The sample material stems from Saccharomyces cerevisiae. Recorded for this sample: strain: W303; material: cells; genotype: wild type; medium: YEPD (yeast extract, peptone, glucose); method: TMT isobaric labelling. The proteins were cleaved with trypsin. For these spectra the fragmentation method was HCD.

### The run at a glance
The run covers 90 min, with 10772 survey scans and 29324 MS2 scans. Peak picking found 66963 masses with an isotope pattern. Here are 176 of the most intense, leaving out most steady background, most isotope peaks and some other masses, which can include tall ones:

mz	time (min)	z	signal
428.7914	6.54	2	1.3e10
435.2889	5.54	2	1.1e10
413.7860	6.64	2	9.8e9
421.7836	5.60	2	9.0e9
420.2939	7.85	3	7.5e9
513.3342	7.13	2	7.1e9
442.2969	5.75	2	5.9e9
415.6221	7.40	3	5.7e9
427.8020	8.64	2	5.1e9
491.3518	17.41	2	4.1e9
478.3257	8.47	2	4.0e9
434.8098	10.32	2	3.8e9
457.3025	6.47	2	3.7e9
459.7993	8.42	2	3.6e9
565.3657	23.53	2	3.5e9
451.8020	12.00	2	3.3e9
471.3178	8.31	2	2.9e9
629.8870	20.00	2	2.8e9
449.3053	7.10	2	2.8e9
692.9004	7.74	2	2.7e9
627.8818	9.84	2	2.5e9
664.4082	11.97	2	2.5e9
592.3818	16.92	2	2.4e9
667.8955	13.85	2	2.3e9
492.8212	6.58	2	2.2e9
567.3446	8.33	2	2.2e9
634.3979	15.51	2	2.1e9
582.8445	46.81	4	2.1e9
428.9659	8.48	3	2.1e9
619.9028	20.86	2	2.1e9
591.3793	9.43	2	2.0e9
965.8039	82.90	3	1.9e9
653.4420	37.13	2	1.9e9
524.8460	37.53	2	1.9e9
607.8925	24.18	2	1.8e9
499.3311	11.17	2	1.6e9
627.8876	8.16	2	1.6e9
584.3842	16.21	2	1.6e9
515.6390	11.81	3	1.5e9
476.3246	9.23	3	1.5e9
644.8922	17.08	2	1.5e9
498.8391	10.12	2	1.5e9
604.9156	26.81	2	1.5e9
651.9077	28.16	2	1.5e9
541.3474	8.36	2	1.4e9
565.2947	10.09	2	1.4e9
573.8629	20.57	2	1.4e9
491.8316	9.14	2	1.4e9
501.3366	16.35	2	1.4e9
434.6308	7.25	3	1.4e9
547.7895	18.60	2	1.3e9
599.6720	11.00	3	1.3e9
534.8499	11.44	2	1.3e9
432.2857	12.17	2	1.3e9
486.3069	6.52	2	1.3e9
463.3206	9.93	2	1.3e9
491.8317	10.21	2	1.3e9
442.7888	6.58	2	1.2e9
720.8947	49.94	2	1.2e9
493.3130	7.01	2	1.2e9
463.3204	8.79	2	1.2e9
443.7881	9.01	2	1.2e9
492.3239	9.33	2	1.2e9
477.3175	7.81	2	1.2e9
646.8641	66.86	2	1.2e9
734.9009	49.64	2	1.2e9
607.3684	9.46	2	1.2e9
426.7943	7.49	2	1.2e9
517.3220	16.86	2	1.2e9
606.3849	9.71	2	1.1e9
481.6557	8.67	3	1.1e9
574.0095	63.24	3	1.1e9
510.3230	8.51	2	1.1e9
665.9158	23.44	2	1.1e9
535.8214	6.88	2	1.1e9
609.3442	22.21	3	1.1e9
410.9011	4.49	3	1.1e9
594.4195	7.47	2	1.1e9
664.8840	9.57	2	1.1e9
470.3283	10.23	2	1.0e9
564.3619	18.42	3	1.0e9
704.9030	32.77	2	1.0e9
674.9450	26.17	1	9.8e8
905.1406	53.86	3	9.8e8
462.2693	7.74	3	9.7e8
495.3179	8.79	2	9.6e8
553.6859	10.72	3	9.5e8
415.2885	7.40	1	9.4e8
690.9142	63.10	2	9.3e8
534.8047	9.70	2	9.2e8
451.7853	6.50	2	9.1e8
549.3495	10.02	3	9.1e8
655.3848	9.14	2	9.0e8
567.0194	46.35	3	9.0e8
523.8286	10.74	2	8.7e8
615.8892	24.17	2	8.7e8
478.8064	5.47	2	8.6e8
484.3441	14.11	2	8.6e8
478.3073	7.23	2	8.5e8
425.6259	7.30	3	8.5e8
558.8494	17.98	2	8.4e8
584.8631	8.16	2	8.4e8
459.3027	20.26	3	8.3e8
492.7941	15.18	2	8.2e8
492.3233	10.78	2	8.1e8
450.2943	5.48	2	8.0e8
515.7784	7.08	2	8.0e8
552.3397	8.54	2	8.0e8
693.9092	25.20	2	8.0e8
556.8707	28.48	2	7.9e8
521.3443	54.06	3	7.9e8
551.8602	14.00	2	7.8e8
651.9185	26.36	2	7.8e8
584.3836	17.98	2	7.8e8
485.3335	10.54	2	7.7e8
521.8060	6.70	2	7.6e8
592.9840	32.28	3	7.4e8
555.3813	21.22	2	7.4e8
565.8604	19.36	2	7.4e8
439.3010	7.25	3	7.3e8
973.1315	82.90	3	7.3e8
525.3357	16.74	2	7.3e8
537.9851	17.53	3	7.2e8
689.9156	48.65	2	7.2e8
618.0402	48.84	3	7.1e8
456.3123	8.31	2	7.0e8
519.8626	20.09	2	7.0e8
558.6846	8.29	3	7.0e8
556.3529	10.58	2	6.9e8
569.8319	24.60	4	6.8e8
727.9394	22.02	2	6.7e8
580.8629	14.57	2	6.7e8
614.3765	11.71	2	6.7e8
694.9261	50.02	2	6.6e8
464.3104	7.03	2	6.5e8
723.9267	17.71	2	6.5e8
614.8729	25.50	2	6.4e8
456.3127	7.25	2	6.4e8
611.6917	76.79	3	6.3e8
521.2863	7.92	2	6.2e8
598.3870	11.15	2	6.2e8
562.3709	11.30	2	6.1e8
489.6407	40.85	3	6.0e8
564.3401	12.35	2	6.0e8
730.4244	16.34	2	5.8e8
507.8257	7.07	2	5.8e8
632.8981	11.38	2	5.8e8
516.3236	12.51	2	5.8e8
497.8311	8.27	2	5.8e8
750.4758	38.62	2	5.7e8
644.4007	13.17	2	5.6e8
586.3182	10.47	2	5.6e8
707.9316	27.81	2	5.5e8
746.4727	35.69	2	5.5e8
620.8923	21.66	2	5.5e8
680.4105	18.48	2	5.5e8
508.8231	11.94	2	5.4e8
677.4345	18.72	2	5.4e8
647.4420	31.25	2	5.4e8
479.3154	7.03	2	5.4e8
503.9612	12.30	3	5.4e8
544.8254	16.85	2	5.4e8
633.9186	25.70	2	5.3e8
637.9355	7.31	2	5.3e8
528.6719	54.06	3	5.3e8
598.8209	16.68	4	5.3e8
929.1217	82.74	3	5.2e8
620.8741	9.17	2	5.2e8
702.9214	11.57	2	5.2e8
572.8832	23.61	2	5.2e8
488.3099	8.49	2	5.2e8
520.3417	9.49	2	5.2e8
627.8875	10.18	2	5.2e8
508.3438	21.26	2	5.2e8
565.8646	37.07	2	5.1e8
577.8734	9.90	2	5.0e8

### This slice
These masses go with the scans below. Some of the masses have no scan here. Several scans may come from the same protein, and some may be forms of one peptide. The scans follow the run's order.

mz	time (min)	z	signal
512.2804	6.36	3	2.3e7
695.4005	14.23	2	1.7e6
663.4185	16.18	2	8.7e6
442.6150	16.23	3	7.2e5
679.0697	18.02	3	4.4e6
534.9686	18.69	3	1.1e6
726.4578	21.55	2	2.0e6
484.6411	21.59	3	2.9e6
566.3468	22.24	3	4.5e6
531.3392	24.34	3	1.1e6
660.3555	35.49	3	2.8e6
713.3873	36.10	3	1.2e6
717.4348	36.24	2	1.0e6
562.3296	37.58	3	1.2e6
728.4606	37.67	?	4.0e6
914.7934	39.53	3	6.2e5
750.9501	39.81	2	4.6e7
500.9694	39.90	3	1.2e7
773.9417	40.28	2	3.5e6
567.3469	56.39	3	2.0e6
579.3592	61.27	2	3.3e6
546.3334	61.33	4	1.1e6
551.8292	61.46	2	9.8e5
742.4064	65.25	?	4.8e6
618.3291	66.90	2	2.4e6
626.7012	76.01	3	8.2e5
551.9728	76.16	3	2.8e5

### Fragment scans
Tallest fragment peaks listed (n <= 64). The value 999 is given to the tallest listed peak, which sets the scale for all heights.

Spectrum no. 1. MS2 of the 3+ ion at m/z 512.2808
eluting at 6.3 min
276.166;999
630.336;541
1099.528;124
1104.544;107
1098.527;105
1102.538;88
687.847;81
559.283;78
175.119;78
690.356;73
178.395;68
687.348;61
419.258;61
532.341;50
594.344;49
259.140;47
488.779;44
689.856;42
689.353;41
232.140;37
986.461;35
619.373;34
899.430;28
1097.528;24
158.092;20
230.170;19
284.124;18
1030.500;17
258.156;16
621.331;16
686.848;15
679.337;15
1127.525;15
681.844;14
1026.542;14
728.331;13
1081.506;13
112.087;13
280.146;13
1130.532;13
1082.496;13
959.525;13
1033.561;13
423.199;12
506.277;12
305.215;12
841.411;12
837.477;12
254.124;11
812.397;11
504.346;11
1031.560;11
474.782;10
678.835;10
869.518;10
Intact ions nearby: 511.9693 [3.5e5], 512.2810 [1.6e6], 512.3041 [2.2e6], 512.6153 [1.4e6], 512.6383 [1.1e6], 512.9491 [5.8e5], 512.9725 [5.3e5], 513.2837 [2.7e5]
Ion assignments: y1 175.119, y2 276.166, y5 559.283, y5²⁺ 280.146, b1 419.258, b2 532.341, b3 619.373, b6²⁺ 488.779, b9²⁺ 630.336, y1-NH3 158.092, y2-H2O 258.156, y2-NH3 259.140, y7-NH3 812.397, y8-NH3 899.430, y9-NH3 986.461, b6-NH3 959.525, b9-H2O²⁺ 621.331, a2 504.346, precursor-H2O³⁺ 506.277, int(PAD) 284.124, imm. R-NH3 112.087, cleaved tag 305.215
First choice: (+304.21)-NISSNRPADTR
Estimated confidence: 99%

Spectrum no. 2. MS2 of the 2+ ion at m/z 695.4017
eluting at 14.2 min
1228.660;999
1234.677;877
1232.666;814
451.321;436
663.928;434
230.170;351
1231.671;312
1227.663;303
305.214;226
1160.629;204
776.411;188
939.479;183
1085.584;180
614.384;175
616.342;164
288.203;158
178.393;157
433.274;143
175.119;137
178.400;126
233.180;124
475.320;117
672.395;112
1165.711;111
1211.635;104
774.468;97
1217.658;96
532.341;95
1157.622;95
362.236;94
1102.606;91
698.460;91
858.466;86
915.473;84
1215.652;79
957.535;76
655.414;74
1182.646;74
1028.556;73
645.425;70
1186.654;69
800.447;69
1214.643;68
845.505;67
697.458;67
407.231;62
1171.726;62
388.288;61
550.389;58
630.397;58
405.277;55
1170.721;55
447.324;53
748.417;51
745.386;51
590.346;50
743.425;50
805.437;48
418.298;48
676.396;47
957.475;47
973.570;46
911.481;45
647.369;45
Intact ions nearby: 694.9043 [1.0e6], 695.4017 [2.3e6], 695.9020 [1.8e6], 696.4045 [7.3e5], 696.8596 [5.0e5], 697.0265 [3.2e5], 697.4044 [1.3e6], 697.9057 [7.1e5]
Ion assignments: y1 175.119, y2 288.203, y5 616.342, y6 745.386, y7 858.466, y8 957.535, b1 433.274, b2 532.341, b3 645.425, b4 774.468, b5 845.505, b6 973.570, b7 1102.606, b7-NH3 1085.584, a1 405.277, cleaved tag 305.214
First choice: (+304.21)-QVIEAQEIR
Estimated confidence: 90%

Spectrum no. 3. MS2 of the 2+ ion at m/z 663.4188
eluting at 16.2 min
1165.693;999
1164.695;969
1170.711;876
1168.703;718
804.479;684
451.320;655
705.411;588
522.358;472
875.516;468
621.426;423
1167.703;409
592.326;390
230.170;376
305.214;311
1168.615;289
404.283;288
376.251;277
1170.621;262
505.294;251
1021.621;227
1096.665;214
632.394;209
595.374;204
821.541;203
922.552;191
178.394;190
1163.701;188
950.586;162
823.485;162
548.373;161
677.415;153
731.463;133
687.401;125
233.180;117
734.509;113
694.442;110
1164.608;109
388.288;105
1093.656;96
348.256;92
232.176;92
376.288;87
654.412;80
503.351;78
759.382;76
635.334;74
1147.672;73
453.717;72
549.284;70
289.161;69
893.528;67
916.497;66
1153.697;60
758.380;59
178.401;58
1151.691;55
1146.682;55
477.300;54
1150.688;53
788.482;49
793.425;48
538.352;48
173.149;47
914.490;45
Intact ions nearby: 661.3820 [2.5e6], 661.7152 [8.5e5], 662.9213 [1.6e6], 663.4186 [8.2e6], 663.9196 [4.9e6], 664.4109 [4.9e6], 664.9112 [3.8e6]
Ion assignments: y1 451.320, y2 522.358, y3 621.426, y4 734.509, y5 821.541, y6 950.586, b1 376.251, b2 505.294, b3 592.326, b4 705.411, b5 804.479, b6 875.516, b4-H2O 687.401, a1 348.256, a2 477.300, a4 677.415, precursor-H2O²⁺ 654.412, cleaved tag 305.214
First choice: (+304.21)-AESIVAK(+304.21)
Estimated confidence: 99%

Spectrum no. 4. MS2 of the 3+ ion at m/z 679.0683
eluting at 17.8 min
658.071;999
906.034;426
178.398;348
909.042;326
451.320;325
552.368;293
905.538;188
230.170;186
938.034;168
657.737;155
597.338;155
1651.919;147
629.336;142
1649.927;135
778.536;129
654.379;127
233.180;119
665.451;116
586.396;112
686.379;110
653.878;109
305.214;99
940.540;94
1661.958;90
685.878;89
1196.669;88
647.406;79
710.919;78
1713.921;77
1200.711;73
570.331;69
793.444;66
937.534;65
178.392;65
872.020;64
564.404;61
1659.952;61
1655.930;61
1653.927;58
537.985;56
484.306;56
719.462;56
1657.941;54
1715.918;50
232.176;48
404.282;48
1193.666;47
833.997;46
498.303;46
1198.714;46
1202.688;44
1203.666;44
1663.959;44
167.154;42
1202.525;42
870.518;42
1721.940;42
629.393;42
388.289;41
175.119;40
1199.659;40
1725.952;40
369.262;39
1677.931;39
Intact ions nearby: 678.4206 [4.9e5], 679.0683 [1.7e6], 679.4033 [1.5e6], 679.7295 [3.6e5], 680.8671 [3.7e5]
Ion assignments: y1 451.320, y2 552.368, y3 665.451, y4 778.536, b1²⁺ 369.262, b3²⁺ 498.303, b5²⁺ 629.336, b6²⁺ 685.878, b5-CH4SO 1193.666, precursor-CH4SO³⁺ 657.737, cleaved tag 305.214, b6²⁺ 13C 686.379
First choice: (+304.21)-K(+304.21)EEM(+15.99)DLITK(+304.21)
Estimated confidence: 99%

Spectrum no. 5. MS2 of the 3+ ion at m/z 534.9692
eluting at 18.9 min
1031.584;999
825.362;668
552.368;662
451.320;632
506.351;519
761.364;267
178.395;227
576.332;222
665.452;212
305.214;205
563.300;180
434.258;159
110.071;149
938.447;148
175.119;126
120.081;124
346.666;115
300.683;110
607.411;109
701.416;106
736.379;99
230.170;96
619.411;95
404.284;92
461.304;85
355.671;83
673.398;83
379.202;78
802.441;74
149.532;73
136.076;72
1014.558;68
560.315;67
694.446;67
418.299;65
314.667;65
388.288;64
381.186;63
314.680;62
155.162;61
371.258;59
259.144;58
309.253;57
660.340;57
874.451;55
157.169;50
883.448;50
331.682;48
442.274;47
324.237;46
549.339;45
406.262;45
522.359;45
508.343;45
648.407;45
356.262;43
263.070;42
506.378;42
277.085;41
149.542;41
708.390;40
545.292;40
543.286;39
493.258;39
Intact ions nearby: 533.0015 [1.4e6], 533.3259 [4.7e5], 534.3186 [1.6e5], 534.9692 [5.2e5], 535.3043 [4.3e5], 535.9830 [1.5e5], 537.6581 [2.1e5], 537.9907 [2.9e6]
Compared with scan 4, this peptide measures about 432.30 Da lighter. The peaks in common include that scan's y1, y2 and y3.
Ion assignments: y1 451.320, y2 552.368, y3 665.452, b1 434.258, b2 563.300, b4 825.362, b5 938.447, b2-H2O 545.292, b4-CH4SO 761.364, b5-CH4SO 874.451, a1 406.262, cleaved tag 305.214
First choice: (+304.21)-EEM(+15.99)DLITK(+304.21)
Estimated confidence: 99%

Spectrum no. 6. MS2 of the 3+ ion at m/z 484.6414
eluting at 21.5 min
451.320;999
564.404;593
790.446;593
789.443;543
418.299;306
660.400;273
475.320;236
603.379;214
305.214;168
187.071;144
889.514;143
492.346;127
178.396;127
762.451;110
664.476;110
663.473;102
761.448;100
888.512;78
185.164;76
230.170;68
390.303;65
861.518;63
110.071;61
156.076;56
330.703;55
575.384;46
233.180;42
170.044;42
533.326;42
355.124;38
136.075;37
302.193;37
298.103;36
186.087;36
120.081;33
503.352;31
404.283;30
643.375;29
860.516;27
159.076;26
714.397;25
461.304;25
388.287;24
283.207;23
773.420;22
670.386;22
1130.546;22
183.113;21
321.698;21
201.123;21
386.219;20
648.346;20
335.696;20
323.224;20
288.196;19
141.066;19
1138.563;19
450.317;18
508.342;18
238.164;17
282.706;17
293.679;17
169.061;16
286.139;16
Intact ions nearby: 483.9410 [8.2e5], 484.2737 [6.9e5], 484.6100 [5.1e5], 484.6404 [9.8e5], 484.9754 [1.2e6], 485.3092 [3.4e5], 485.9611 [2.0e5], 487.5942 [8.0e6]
Ion assignments: y1 451.320, y2 564.404, y2²⁺ 282.706, y3 663.473, b1 418.299, b2 475.320, b3 603.379, b4 660.400, b5 789.443, b6 888.512, b4-NH3 643.375, a1 390.303, a3 575.384, a5 761.448, a6 860.516, int(GE-CO) 159.076, int(GE-H2O) 169.061, int(GQ) 186.087, int(GE) 187.071, int(GEV) 286.139, cleaved tag 305.214
First choice: (+304.21)-LGQGEVIK(+304.21)
Estimated confidence: 99%

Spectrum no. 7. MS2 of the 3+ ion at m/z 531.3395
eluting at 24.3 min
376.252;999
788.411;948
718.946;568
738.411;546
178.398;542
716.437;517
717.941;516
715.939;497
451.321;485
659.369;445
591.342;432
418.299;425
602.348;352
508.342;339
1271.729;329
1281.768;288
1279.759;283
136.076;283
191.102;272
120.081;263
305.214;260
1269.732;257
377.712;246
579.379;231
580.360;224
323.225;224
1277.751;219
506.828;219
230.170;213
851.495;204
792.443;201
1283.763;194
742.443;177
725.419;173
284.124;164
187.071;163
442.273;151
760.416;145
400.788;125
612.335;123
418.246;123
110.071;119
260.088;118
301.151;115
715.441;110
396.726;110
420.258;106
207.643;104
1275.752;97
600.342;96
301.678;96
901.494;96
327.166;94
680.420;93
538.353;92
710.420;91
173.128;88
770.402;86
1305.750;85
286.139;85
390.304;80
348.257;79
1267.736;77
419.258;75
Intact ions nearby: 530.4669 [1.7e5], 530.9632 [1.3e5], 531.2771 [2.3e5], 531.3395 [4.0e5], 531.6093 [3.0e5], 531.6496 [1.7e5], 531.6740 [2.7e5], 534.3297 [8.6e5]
Ion assignments: y1 451.321, y2 580.360, y4 792.443, y4²⁺ 396.726, b1 418.299, b4²⁺ 400.788, b6²⁺ 506.828, a1 390.304, cleaved tag 305.214
First choice: (+304.21)-ILLRPDEK(+304.21)
Estimated confidence: 90%

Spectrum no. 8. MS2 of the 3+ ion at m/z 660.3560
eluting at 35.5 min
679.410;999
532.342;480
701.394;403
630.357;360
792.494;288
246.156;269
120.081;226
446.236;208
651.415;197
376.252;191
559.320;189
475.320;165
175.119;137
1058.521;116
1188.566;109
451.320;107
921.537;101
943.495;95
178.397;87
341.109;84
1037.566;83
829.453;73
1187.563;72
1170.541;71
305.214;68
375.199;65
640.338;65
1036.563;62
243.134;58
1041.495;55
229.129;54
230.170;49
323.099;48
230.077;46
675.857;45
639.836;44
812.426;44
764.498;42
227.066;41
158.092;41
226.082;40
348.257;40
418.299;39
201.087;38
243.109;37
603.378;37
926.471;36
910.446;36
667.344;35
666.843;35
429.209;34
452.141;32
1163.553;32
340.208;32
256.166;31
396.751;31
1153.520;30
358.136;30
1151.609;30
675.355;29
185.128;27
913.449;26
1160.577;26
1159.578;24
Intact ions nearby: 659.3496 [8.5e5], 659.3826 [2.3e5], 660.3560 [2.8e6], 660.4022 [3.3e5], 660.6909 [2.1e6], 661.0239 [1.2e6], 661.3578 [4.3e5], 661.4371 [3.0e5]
Ion assignments: y1 175.119, y2 246.156, y3 375.199, y4 446.236, y5 559.320, y6 630.357, y7 701.394, y8 829.453, y9 943.495, y10 1058.521, y11 1187.563, b1 376.252, b2 475.320, b3 532.342, b4 679.410, b5 792.494, b6 921.537, b7 1036.563, y1-NH3 158.092, y2-NH3 229.129, y4-NH3 429.209, y8-NH3 812.426, y9-NH3 926.471, y10-NH3 1041.495, y11-NH3 1170.541, a1 348.257, a4 651.415, a5 764.498, int(AI) 185.128, int(AE) 201.087, int(DN) 230.077, int(NQ) 243.109, int(IE) 243.134, int(AAI) 256.166, int(DNQ) 358.136, imm. F 120.081, cleaved tag 305.214
First choice: (+304.21)-AVGFIEDNQAAIAEAR
Estimated confidence: 99%

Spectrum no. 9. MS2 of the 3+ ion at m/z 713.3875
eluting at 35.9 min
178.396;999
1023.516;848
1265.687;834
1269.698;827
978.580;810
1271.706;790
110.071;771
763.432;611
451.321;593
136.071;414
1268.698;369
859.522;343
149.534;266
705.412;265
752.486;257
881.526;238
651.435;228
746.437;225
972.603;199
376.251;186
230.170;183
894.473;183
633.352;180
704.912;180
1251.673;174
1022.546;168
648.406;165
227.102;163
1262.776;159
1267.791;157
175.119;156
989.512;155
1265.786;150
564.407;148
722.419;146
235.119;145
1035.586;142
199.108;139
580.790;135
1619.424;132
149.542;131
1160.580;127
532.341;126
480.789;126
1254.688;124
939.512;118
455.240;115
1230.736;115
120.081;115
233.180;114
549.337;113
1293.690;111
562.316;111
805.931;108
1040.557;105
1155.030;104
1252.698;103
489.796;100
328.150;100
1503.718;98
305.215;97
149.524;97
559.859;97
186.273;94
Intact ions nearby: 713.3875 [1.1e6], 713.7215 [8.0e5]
Ion assignments: y1 451.321, y2 564.407, y3 651.435, y4 752.486, y5 881.526, y6 978.580, y6²⁺ 489.796, b2 549.337, b3 648.406, b4 763.432, b5 894.473, b6 1023.516, b7 1160.580, b7²⁺ 580.790, y6-H2O²⁺ 480.789, int(PET) 328.150, imm. H 110.071, imm. F 120.081, cleaved tag 305.215
First choice: (+304.21)-PFVDMEHPETSIK(+304.21)
Estimated confidence: 99%

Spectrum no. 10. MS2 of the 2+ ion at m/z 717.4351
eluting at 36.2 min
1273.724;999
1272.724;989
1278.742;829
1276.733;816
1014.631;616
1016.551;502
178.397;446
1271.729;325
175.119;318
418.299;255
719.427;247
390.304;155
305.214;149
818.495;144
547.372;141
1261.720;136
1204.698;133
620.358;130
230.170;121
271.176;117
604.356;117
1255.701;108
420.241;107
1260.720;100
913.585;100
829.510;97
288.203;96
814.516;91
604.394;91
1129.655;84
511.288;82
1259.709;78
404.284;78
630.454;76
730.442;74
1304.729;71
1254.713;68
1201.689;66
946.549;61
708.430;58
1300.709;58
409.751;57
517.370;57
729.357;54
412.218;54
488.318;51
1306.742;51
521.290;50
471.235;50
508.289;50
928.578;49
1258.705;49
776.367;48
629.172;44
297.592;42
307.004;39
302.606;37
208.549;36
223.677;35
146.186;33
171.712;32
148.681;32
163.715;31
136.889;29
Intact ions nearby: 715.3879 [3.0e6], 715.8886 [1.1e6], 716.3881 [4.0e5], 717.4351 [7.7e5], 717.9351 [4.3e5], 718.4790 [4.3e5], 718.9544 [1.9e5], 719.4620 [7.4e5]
Ion assignments: y1 175.119, y2 288.203, y4 488.318, y7 814.516, y8 913.585, y9 1014.631, b1 420.241, b2 521.290, b3 620.358, b4 719.427, b5 818.495, b6 946.549, y2-NH3 271.176, b7-NH3 1016.551, precursor-H2O²⁺ 708.430, cleaved tag 305.214
First choice: (+304.21)-DTVVVQSLIR
Estimated confidence: 99%

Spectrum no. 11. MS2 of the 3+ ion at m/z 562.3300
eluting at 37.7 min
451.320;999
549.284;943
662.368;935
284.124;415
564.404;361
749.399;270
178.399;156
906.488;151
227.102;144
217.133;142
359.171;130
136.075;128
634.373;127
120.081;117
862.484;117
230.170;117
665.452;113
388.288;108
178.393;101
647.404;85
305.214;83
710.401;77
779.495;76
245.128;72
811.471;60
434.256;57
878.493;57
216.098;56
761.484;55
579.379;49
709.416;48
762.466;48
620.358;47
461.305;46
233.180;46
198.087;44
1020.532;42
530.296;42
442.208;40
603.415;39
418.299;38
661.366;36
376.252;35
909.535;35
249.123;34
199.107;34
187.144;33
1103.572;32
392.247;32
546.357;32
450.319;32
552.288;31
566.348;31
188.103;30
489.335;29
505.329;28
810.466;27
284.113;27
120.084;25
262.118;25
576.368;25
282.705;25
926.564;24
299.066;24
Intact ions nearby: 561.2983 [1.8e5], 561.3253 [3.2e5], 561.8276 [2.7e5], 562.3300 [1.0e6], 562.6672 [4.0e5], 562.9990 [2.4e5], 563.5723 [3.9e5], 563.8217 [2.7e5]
Ion assignments: y1 451.320, y2 564.404, y2²⁺ 282.705, y3 665.452, y4 779.495, y5 926.564, b1 434.256, b2 549.284, b3 662.368, b5 906.488, b6 1020.532, y4-H2O 761.484, y4-NH3 762.466, y5-NH3 909.535, b7-H2O 1103.572, a3 634.373, a5 878.493, int(NT-CO) 188.103, int(NT-H2O) 198.087, int(NT) 216.098, int(PF-CO) 217.133, int(PF) 245.128, int(FN) 262.118, int(PFN) 359.171, imm. F 120.081, cleaved tag 305.214
First choice: (+304.21)-EDIPFNTIK(+304.21)
Estimated confidence: 99%

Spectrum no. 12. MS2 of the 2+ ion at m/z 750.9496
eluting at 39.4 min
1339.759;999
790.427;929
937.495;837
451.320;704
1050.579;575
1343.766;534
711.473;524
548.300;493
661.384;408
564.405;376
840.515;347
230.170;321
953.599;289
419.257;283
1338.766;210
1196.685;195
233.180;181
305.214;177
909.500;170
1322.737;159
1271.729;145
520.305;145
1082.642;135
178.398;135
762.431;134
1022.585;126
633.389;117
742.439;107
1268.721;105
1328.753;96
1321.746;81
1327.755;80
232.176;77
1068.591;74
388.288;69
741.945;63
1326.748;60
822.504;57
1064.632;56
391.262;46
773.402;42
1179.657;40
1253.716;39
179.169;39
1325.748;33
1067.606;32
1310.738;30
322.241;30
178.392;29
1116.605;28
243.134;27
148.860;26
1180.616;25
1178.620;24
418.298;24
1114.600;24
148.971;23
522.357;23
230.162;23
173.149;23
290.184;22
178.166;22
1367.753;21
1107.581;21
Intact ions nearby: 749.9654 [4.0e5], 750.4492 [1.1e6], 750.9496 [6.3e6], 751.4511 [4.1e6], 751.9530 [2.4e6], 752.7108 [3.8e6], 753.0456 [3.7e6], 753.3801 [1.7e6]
Ion assignments: y1 451.320, y2 564.405, y3 711.473, y4 840.515, y5 953.599, y6 1082.642, b1 419.257, b2 548.300, b3 661.384, b4 790.427, b5 937.495, b6 1050.579, y4-H2O 822.504, y6-H2O 1064.632, b4-NH3 773.402, a1 391.262, a2 520.305, a3 633.389, a4 762.431, a5 909.500, a6 1022.585, precursor-H2O²⁺ 741.945, precursor-NH3²⁺ 742.439, int(EL) 243.134, cleaved tag 305.214
First choice: (+304.21)-NELEFLK(+304.21)
Estimated confidence: 99%

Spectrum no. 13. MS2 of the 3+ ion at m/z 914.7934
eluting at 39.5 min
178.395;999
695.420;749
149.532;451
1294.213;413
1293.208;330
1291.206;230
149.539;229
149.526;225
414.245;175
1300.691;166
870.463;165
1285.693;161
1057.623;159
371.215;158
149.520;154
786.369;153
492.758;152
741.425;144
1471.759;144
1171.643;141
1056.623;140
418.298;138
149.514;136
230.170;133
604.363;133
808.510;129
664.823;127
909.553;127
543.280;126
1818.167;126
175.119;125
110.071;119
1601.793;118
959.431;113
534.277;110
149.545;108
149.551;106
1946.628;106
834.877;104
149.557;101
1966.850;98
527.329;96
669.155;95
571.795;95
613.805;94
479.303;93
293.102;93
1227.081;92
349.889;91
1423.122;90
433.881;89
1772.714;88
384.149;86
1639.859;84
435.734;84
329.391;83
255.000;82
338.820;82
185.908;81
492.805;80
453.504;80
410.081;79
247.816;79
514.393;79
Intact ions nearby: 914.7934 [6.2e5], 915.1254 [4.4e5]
Ion assignments: y1 175.119, y4 414.245, y5 527.329, y7 695.420, y8 808.510, y9 909.553, y10 1056.623, y11 1171.643, y12 1300.691, y14 1471.759, b1 418.298, b3 604.363, b4 741.425, b4²⁺ 371.215, b5 870.463, b5²⁺ 435.734, b6²⁺ 492.758, b7²⁺ 543.280, b8²⁺ 571.795, b10²⁺ 664.823, b12²⁺ 786.369, b7-H2O²⁺ 534.277, b13-H2O²⁺ 834.877, b15-NH3²⁺ 959.431, imm. H 110.071, y10 13C 1057.623
First choice: (+304.21)-LEGHENTGEGNEDFTLPAIAPAR
Estimated confidence: 99%

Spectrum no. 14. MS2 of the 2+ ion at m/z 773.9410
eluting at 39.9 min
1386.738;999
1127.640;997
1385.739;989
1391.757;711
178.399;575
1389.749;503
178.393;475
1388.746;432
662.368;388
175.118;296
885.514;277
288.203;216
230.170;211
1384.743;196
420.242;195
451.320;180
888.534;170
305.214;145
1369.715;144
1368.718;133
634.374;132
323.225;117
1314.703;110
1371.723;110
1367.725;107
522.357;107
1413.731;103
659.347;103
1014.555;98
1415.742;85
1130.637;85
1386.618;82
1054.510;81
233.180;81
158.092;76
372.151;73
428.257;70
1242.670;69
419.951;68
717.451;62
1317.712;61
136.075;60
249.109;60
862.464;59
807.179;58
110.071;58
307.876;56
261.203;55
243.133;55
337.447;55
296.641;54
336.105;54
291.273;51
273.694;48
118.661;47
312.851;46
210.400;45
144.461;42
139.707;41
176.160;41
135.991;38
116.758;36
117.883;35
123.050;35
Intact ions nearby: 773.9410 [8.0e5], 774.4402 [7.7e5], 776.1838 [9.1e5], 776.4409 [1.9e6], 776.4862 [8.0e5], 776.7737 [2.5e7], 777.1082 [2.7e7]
Ion assignments: y1 175.118, y2 288.203, y5 659.347, y7 885.514, y8 1014.555, y9 1127.640, b1 420.242, b3 662.368, b5 888.534, b7 1130.637, y1-NH3 158.092, a3 634.374, int(NQE) 372.151, cleaved tag 305.214
First choice: (+304.21)-DLEIINQELR
Estimated confidence: 99%

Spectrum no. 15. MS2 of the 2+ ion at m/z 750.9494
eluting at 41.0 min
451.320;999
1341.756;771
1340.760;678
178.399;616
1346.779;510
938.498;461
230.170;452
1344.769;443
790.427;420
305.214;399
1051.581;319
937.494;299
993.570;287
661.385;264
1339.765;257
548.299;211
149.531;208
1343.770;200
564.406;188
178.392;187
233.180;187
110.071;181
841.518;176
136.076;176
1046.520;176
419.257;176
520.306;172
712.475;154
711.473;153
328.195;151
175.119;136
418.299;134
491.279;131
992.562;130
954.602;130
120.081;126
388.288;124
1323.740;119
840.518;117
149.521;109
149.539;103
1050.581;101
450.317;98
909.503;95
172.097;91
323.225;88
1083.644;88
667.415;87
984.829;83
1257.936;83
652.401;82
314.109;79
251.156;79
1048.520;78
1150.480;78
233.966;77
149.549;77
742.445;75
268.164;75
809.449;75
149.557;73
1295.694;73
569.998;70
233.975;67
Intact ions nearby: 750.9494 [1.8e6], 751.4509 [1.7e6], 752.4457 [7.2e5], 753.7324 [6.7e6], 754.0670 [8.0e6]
Same precursor as scan 12, but 2 min later. Shared peaks include scan 12's b3, b4, b5, b6, y1, y2, y3 and y4.
Ion assignments: y1 451.320, y2 564.406, y3 711.473, y4 840.518, b1 419.257, b2 548.299, b3 661.385, b4 790.427, b5 937.494, b6 1050.581, a2 520.306, a5 909.503, imm. F 120.081, cleaved tag 305.214
First choice: (+304.21)-NELEFLK(+304.21)
Estimated confidence: 99%

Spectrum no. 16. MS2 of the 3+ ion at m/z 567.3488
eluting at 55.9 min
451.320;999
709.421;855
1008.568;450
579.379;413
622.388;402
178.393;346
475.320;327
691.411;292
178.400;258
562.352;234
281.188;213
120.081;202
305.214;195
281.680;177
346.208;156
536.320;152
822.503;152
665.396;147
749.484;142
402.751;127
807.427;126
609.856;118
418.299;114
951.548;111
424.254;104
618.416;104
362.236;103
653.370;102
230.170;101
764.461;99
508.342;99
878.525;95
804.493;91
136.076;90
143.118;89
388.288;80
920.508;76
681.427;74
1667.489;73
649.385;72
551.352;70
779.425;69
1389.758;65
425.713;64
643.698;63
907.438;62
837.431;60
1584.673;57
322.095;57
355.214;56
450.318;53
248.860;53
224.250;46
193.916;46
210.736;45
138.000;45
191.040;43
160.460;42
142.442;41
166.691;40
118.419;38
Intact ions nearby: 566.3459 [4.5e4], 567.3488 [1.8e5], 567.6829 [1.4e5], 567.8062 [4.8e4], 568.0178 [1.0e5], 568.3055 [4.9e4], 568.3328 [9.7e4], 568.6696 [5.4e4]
Ion assignments: y1 451.320, y2 579.379, y4 749.484, y5 878.525, b1 362.236, b2 475.320, b3 622.388, b4 709.421, b5 822.503, b6 951.548, b7 1008.568, y2-NH3 562.352, y2-NH3²⁺ 281.680, b4-H2O 691.411, b5-H2O 804.493, a4 681.427, imm. F 120.081, cleaved tag 305.214
First choice: (+304.21)-GLFSIEGLQK(+304.21)
Estimated confidence: 99%

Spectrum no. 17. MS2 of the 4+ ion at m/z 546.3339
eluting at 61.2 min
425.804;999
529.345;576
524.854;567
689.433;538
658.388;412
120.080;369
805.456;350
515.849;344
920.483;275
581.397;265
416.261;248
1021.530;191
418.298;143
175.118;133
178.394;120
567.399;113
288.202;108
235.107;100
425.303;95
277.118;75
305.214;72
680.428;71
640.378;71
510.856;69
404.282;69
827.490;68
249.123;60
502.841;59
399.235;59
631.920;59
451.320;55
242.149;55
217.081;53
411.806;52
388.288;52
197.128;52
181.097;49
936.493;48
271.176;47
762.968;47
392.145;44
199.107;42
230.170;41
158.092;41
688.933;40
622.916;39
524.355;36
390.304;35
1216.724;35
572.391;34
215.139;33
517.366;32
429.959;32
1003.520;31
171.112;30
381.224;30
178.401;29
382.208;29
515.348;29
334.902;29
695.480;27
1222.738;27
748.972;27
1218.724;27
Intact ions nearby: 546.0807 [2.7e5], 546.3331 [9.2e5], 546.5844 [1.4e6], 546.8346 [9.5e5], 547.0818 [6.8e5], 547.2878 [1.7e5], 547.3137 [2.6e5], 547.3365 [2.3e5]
Ion assignments: y1 175.118, y2 288.202, y3 416.261, y4 529.345, y5 658.388, y6 805.456, y7 920.483, y8 1021.530, b1 418.298, b2²⁺ 425.804, b4²⁺ 524.854, b5²⁺ 581.397, b6²⁺ 631.920, b7²⁺ 689.433, b8²⁺ 762.968, b9²⁺ 827.490, y1-NH3 158.092, y2-NH3 271.176, y3-NH3 399.235, y5-H2O 640.378, y8-H2O 1003.520, b4-H2O²⁺ 515.849, b5-H2O²⁺ 572.391, b6-H2O²⁺ 622.916, b7-H2O²⁺ 680.428, a1 390.304, int(PT-CO) 171.112, int(PT-H2O) 181.097, int(TL-H2O) 197.128, int(PT) 199.107, int(TL) 215.139, int(TD) 217.081, int(IQ) 242.149, int(FE-CO) 249.123, int(FE) 277.118, int(DFE) 392.145, imm. F 120.080, cleaved tag 305.214
First choice: (+304.21)-IK(+304.21)PTLTDFEIQLR
Estimated confidence: 99%

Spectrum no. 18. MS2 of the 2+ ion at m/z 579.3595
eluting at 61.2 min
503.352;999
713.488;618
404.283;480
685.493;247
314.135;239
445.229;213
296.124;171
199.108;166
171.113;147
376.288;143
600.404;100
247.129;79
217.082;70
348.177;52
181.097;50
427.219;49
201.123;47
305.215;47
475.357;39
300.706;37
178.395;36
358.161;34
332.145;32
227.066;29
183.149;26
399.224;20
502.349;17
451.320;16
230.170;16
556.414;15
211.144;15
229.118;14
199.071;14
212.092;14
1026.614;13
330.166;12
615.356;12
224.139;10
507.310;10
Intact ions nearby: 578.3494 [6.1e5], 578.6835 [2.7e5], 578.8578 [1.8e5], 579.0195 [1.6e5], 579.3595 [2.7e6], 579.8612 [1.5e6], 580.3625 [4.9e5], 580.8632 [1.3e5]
Ion assignments: y2 247.129, y3 348.177, y4 445.229, b1 404.283, b2 503.352, b3 600.404, b4 713.488, b7 1026.614, y2-H2O 229.118, y3-H2O 330.166, y4-H2O 427.219, a1 376.288, a2 475.357, a4 685.493, int(PT-CO) 171.113, int(PT-H2O) 181.097, int(PL-CO) 183.149, int(TD-H2O) 199.071, int(PT) 199.108, int(PL) 211.144, int(TD) 217.082, int(PTD-H2O) 296.124, int(PTD) 314.135, cleaved tag 305.215
First choice: (+304.21)-VVPLPTDI
Estimated confidence: 99%

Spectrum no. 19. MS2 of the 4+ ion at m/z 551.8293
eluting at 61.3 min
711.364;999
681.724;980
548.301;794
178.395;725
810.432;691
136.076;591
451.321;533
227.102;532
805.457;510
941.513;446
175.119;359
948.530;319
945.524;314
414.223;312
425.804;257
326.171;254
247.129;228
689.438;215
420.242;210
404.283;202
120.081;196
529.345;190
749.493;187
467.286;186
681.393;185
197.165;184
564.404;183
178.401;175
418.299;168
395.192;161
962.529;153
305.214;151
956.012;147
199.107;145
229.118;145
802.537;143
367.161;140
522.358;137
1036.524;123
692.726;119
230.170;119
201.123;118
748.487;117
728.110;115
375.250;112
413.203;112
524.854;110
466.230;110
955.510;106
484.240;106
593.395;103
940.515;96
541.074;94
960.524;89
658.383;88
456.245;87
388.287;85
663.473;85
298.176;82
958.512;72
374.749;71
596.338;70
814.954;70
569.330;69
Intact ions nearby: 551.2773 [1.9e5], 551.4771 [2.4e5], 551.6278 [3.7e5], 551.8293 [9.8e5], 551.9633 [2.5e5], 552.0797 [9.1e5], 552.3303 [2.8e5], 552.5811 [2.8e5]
Ion assignments: y1 175.119, y4 529.345, y6²⁺ 414.223, y12³⁺ 596.338, b1 418.299, b2²⁺ 425.804, b4²⁺ 524.854, b7²⁺ 689.438, imm. F 120.081, cleaved tag 305.214
First choice: (+304.21)-IK(+304.21)PTLTDFEIQLR plus a sodium ion in place of a proton (+21.982 Da), site not determined
Estimated confidence: 40%

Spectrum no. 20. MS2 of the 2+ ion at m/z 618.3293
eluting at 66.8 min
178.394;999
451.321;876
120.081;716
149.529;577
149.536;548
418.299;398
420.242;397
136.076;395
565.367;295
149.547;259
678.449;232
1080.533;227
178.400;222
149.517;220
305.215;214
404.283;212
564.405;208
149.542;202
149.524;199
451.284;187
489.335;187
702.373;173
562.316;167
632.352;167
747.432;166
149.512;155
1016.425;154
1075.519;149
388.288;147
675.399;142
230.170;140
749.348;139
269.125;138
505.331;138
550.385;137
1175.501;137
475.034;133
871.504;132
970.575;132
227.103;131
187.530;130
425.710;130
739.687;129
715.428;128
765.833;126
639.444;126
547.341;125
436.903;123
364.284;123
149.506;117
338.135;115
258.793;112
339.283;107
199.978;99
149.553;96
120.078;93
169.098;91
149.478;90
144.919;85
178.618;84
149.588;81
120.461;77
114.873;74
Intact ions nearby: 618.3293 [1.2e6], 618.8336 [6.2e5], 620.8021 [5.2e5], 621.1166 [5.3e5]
Ion assignments: no ion series assigned
First choice: unknown

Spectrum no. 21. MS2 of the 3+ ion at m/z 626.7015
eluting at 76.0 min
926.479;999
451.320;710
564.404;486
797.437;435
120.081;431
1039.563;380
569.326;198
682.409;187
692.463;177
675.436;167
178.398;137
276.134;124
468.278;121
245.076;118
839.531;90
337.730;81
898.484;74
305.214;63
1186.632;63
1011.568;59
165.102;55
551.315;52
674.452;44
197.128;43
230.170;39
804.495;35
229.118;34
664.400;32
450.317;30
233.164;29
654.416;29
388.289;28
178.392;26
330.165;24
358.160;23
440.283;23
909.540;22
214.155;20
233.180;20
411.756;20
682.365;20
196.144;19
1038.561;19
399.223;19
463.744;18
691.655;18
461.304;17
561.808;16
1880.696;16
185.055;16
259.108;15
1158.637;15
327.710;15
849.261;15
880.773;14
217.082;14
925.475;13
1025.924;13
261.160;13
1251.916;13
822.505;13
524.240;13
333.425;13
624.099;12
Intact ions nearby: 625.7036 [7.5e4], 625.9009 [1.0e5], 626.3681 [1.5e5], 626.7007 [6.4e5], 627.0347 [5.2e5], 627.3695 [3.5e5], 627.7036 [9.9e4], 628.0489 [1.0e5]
Ion assignments: y1 451.320, y2 564.404, y3 692.463, y4 839.531, b1 468.278, b2 569.326, b3 682.409, b4 797.437, b5 926.479, b6 1039.563, b7 1186.632, y3-H2O 674.452, y3-NH3 675.436, y4-NH3 822.505, y4-NH3²⁺ 411.756, b2-H2O 551.315, b3-H2O 664.400, a1 440.283, a3 654.416, a5 898.484, a6 1011.568, a7 1158.637, int(DE-CO) 217.082, int(ID) 229.118, int(LF-CO) 233.164, int(DE) 245.076, int(LF) 261.160, int(FQ) 276.134, int(TID) 330.165, int(IDE) 358.160, imm. F 120.081, cleaved tag 305.214
First choice: (+304.21)-YTIDELFQLK(+304.21)
Estimated confidence: 99%

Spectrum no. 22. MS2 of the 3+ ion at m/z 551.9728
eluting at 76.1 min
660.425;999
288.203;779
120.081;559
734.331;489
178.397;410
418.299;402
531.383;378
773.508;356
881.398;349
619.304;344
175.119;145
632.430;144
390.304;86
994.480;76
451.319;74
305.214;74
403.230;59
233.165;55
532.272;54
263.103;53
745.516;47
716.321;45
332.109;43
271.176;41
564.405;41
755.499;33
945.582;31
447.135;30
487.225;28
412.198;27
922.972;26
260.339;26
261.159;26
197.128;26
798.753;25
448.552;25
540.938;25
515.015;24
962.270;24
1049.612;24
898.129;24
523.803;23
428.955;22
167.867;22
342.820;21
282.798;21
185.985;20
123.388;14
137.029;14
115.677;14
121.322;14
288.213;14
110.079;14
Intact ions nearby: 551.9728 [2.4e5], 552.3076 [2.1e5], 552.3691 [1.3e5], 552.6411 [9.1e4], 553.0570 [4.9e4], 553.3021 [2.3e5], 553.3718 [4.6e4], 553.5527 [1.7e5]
Ion assignments: y1 175.119, y2 288.203, y3 403.230, y4 532.272, y5 619.304, y6 734.331, y7 881.398, y8 994.480, b1 418.299, b2 531.383, b3 660.425, b4 773.508, y2-NH3 271.176, y6-H2O 716.321, b4-H2O 755.499, a1 390.304, a3 632.430, a4 745.516, int(LF-CO) 233.165, int(LF) 261.159, int(FD) 263.103, int(DSE) 332.109, int(DSED) 447.135, imm. F 120.081, cleaved tag 305.214
First choice: (+304.21)-LLELFDSEDIR
Estimated confidence: 99%

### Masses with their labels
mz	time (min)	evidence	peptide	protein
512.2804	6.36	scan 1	(+304.21)-NISSNRPADTR	CAF20
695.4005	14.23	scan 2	(+304.21)-QVIEAQEIR	CDC12
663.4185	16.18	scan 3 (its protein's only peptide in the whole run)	(+304.21)-AESIVAK(+304.21)	RLP7 (rests on one peptide)
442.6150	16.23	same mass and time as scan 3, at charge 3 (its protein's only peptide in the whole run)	(+304.21)-AESIVAK(+304.21)	RLP7 (rests on one peptide)
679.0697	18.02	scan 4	(+304.21)-K(+304.21)EEM(+15.99)DLITK(+304.21)	OLA1
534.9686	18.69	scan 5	(+304.21)-EEM(+15.99)DLITK(+304.21)	OLA1
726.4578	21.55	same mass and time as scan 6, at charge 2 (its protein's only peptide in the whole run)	(+304.21)-LGQGEVIK(+304.21)	FPR4 (rests on one peptide)
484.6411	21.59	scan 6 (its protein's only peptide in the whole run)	(+304.21)-LGQGEVIK(+304.21)	FPR4 (rests on one peptide)
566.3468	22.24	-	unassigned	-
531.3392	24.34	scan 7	(+304.21)-ILLRPDEK(+304.21)	PFK2
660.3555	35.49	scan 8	(+304.21)-AVGFIEDNQAAIAEAR	a variant or close relative of PFK2
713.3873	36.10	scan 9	(+304.21)-PFVDMEHPETSIK(+304.21)	POL30
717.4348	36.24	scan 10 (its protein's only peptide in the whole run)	(+304.21)-DTVVVQSLIR	MYO2 (rests on one peptide)
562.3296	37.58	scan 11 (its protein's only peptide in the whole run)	(+304.21)-EDIPFNTIK(+304.21)	UBX4 (rests on one peptide)
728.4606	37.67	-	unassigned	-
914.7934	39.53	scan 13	(+304.21)-LEGHENTGEGNEDFTLPAIAPAR	CDC12
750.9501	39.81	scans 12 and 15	(+304.21)-NELEFLK(+304.21)	LSB1
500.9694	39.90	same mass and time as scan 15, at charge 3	(+304.21)-NELEFLK(+304.21)	LSB1
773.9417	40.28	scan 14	(+304.21)-DLEIINQELR	OLA1
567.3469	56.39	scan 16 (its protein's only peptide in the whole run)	(+304.21)-GLFSIEGLQK(+304.21)	MRP1 (rests on one peptide)
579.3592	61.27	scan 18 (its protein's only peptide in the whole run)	(+304.21)-VVPLPTDI	SMM1 (rests on one peptide)
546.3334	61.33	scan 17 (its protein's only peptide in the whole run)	(+304.21)-IK(+304.21)PTLTDFEIQLR	BUD31 (rests on one peptide)
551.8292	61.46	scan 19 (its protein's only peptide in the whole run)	(+304.21)-IK(+304.21)PTLTDFEIQLR with a sodium ion in place of a proton (+21.982 Da) (unlocalised) (only a guess)	BUD31, if the peptide is right (rests on one peptide)
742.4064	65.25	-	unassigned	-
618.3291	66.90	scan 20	unassigned	-
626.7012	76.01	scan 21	(+304.21)-YTIDELFQLK(+304.21)	CAF20
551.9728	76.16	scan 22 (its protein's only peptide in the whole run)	(+304.21)-LLELFDSEDIR	RTS1 (rests on one peptide)

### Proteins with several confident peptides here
- Scans 1 and 21: 2 peptides of Cap-associated protein CAF20 (CAF20, P12962). These scans cover residues 4-13 and 125-135 of its 161 residues.
- Scans 2 and 13: 2 peptides of Cell division control protein 12 (CDC12, P32468). These scans cover residues 198-206 and 312-334 of its 407 residues.
- Scans 4, 5 and 14: 3 peptides of Obg-like ATPase 1 (OLA1, P38219). These scans cover residues 144-153 and 184-192 of its 394 residues.
- Scans 7 and 8: 2 peptides of ATP-dependent 6-phosphofructokinase subunit beta (PFK2, P16862) or of its close relatives.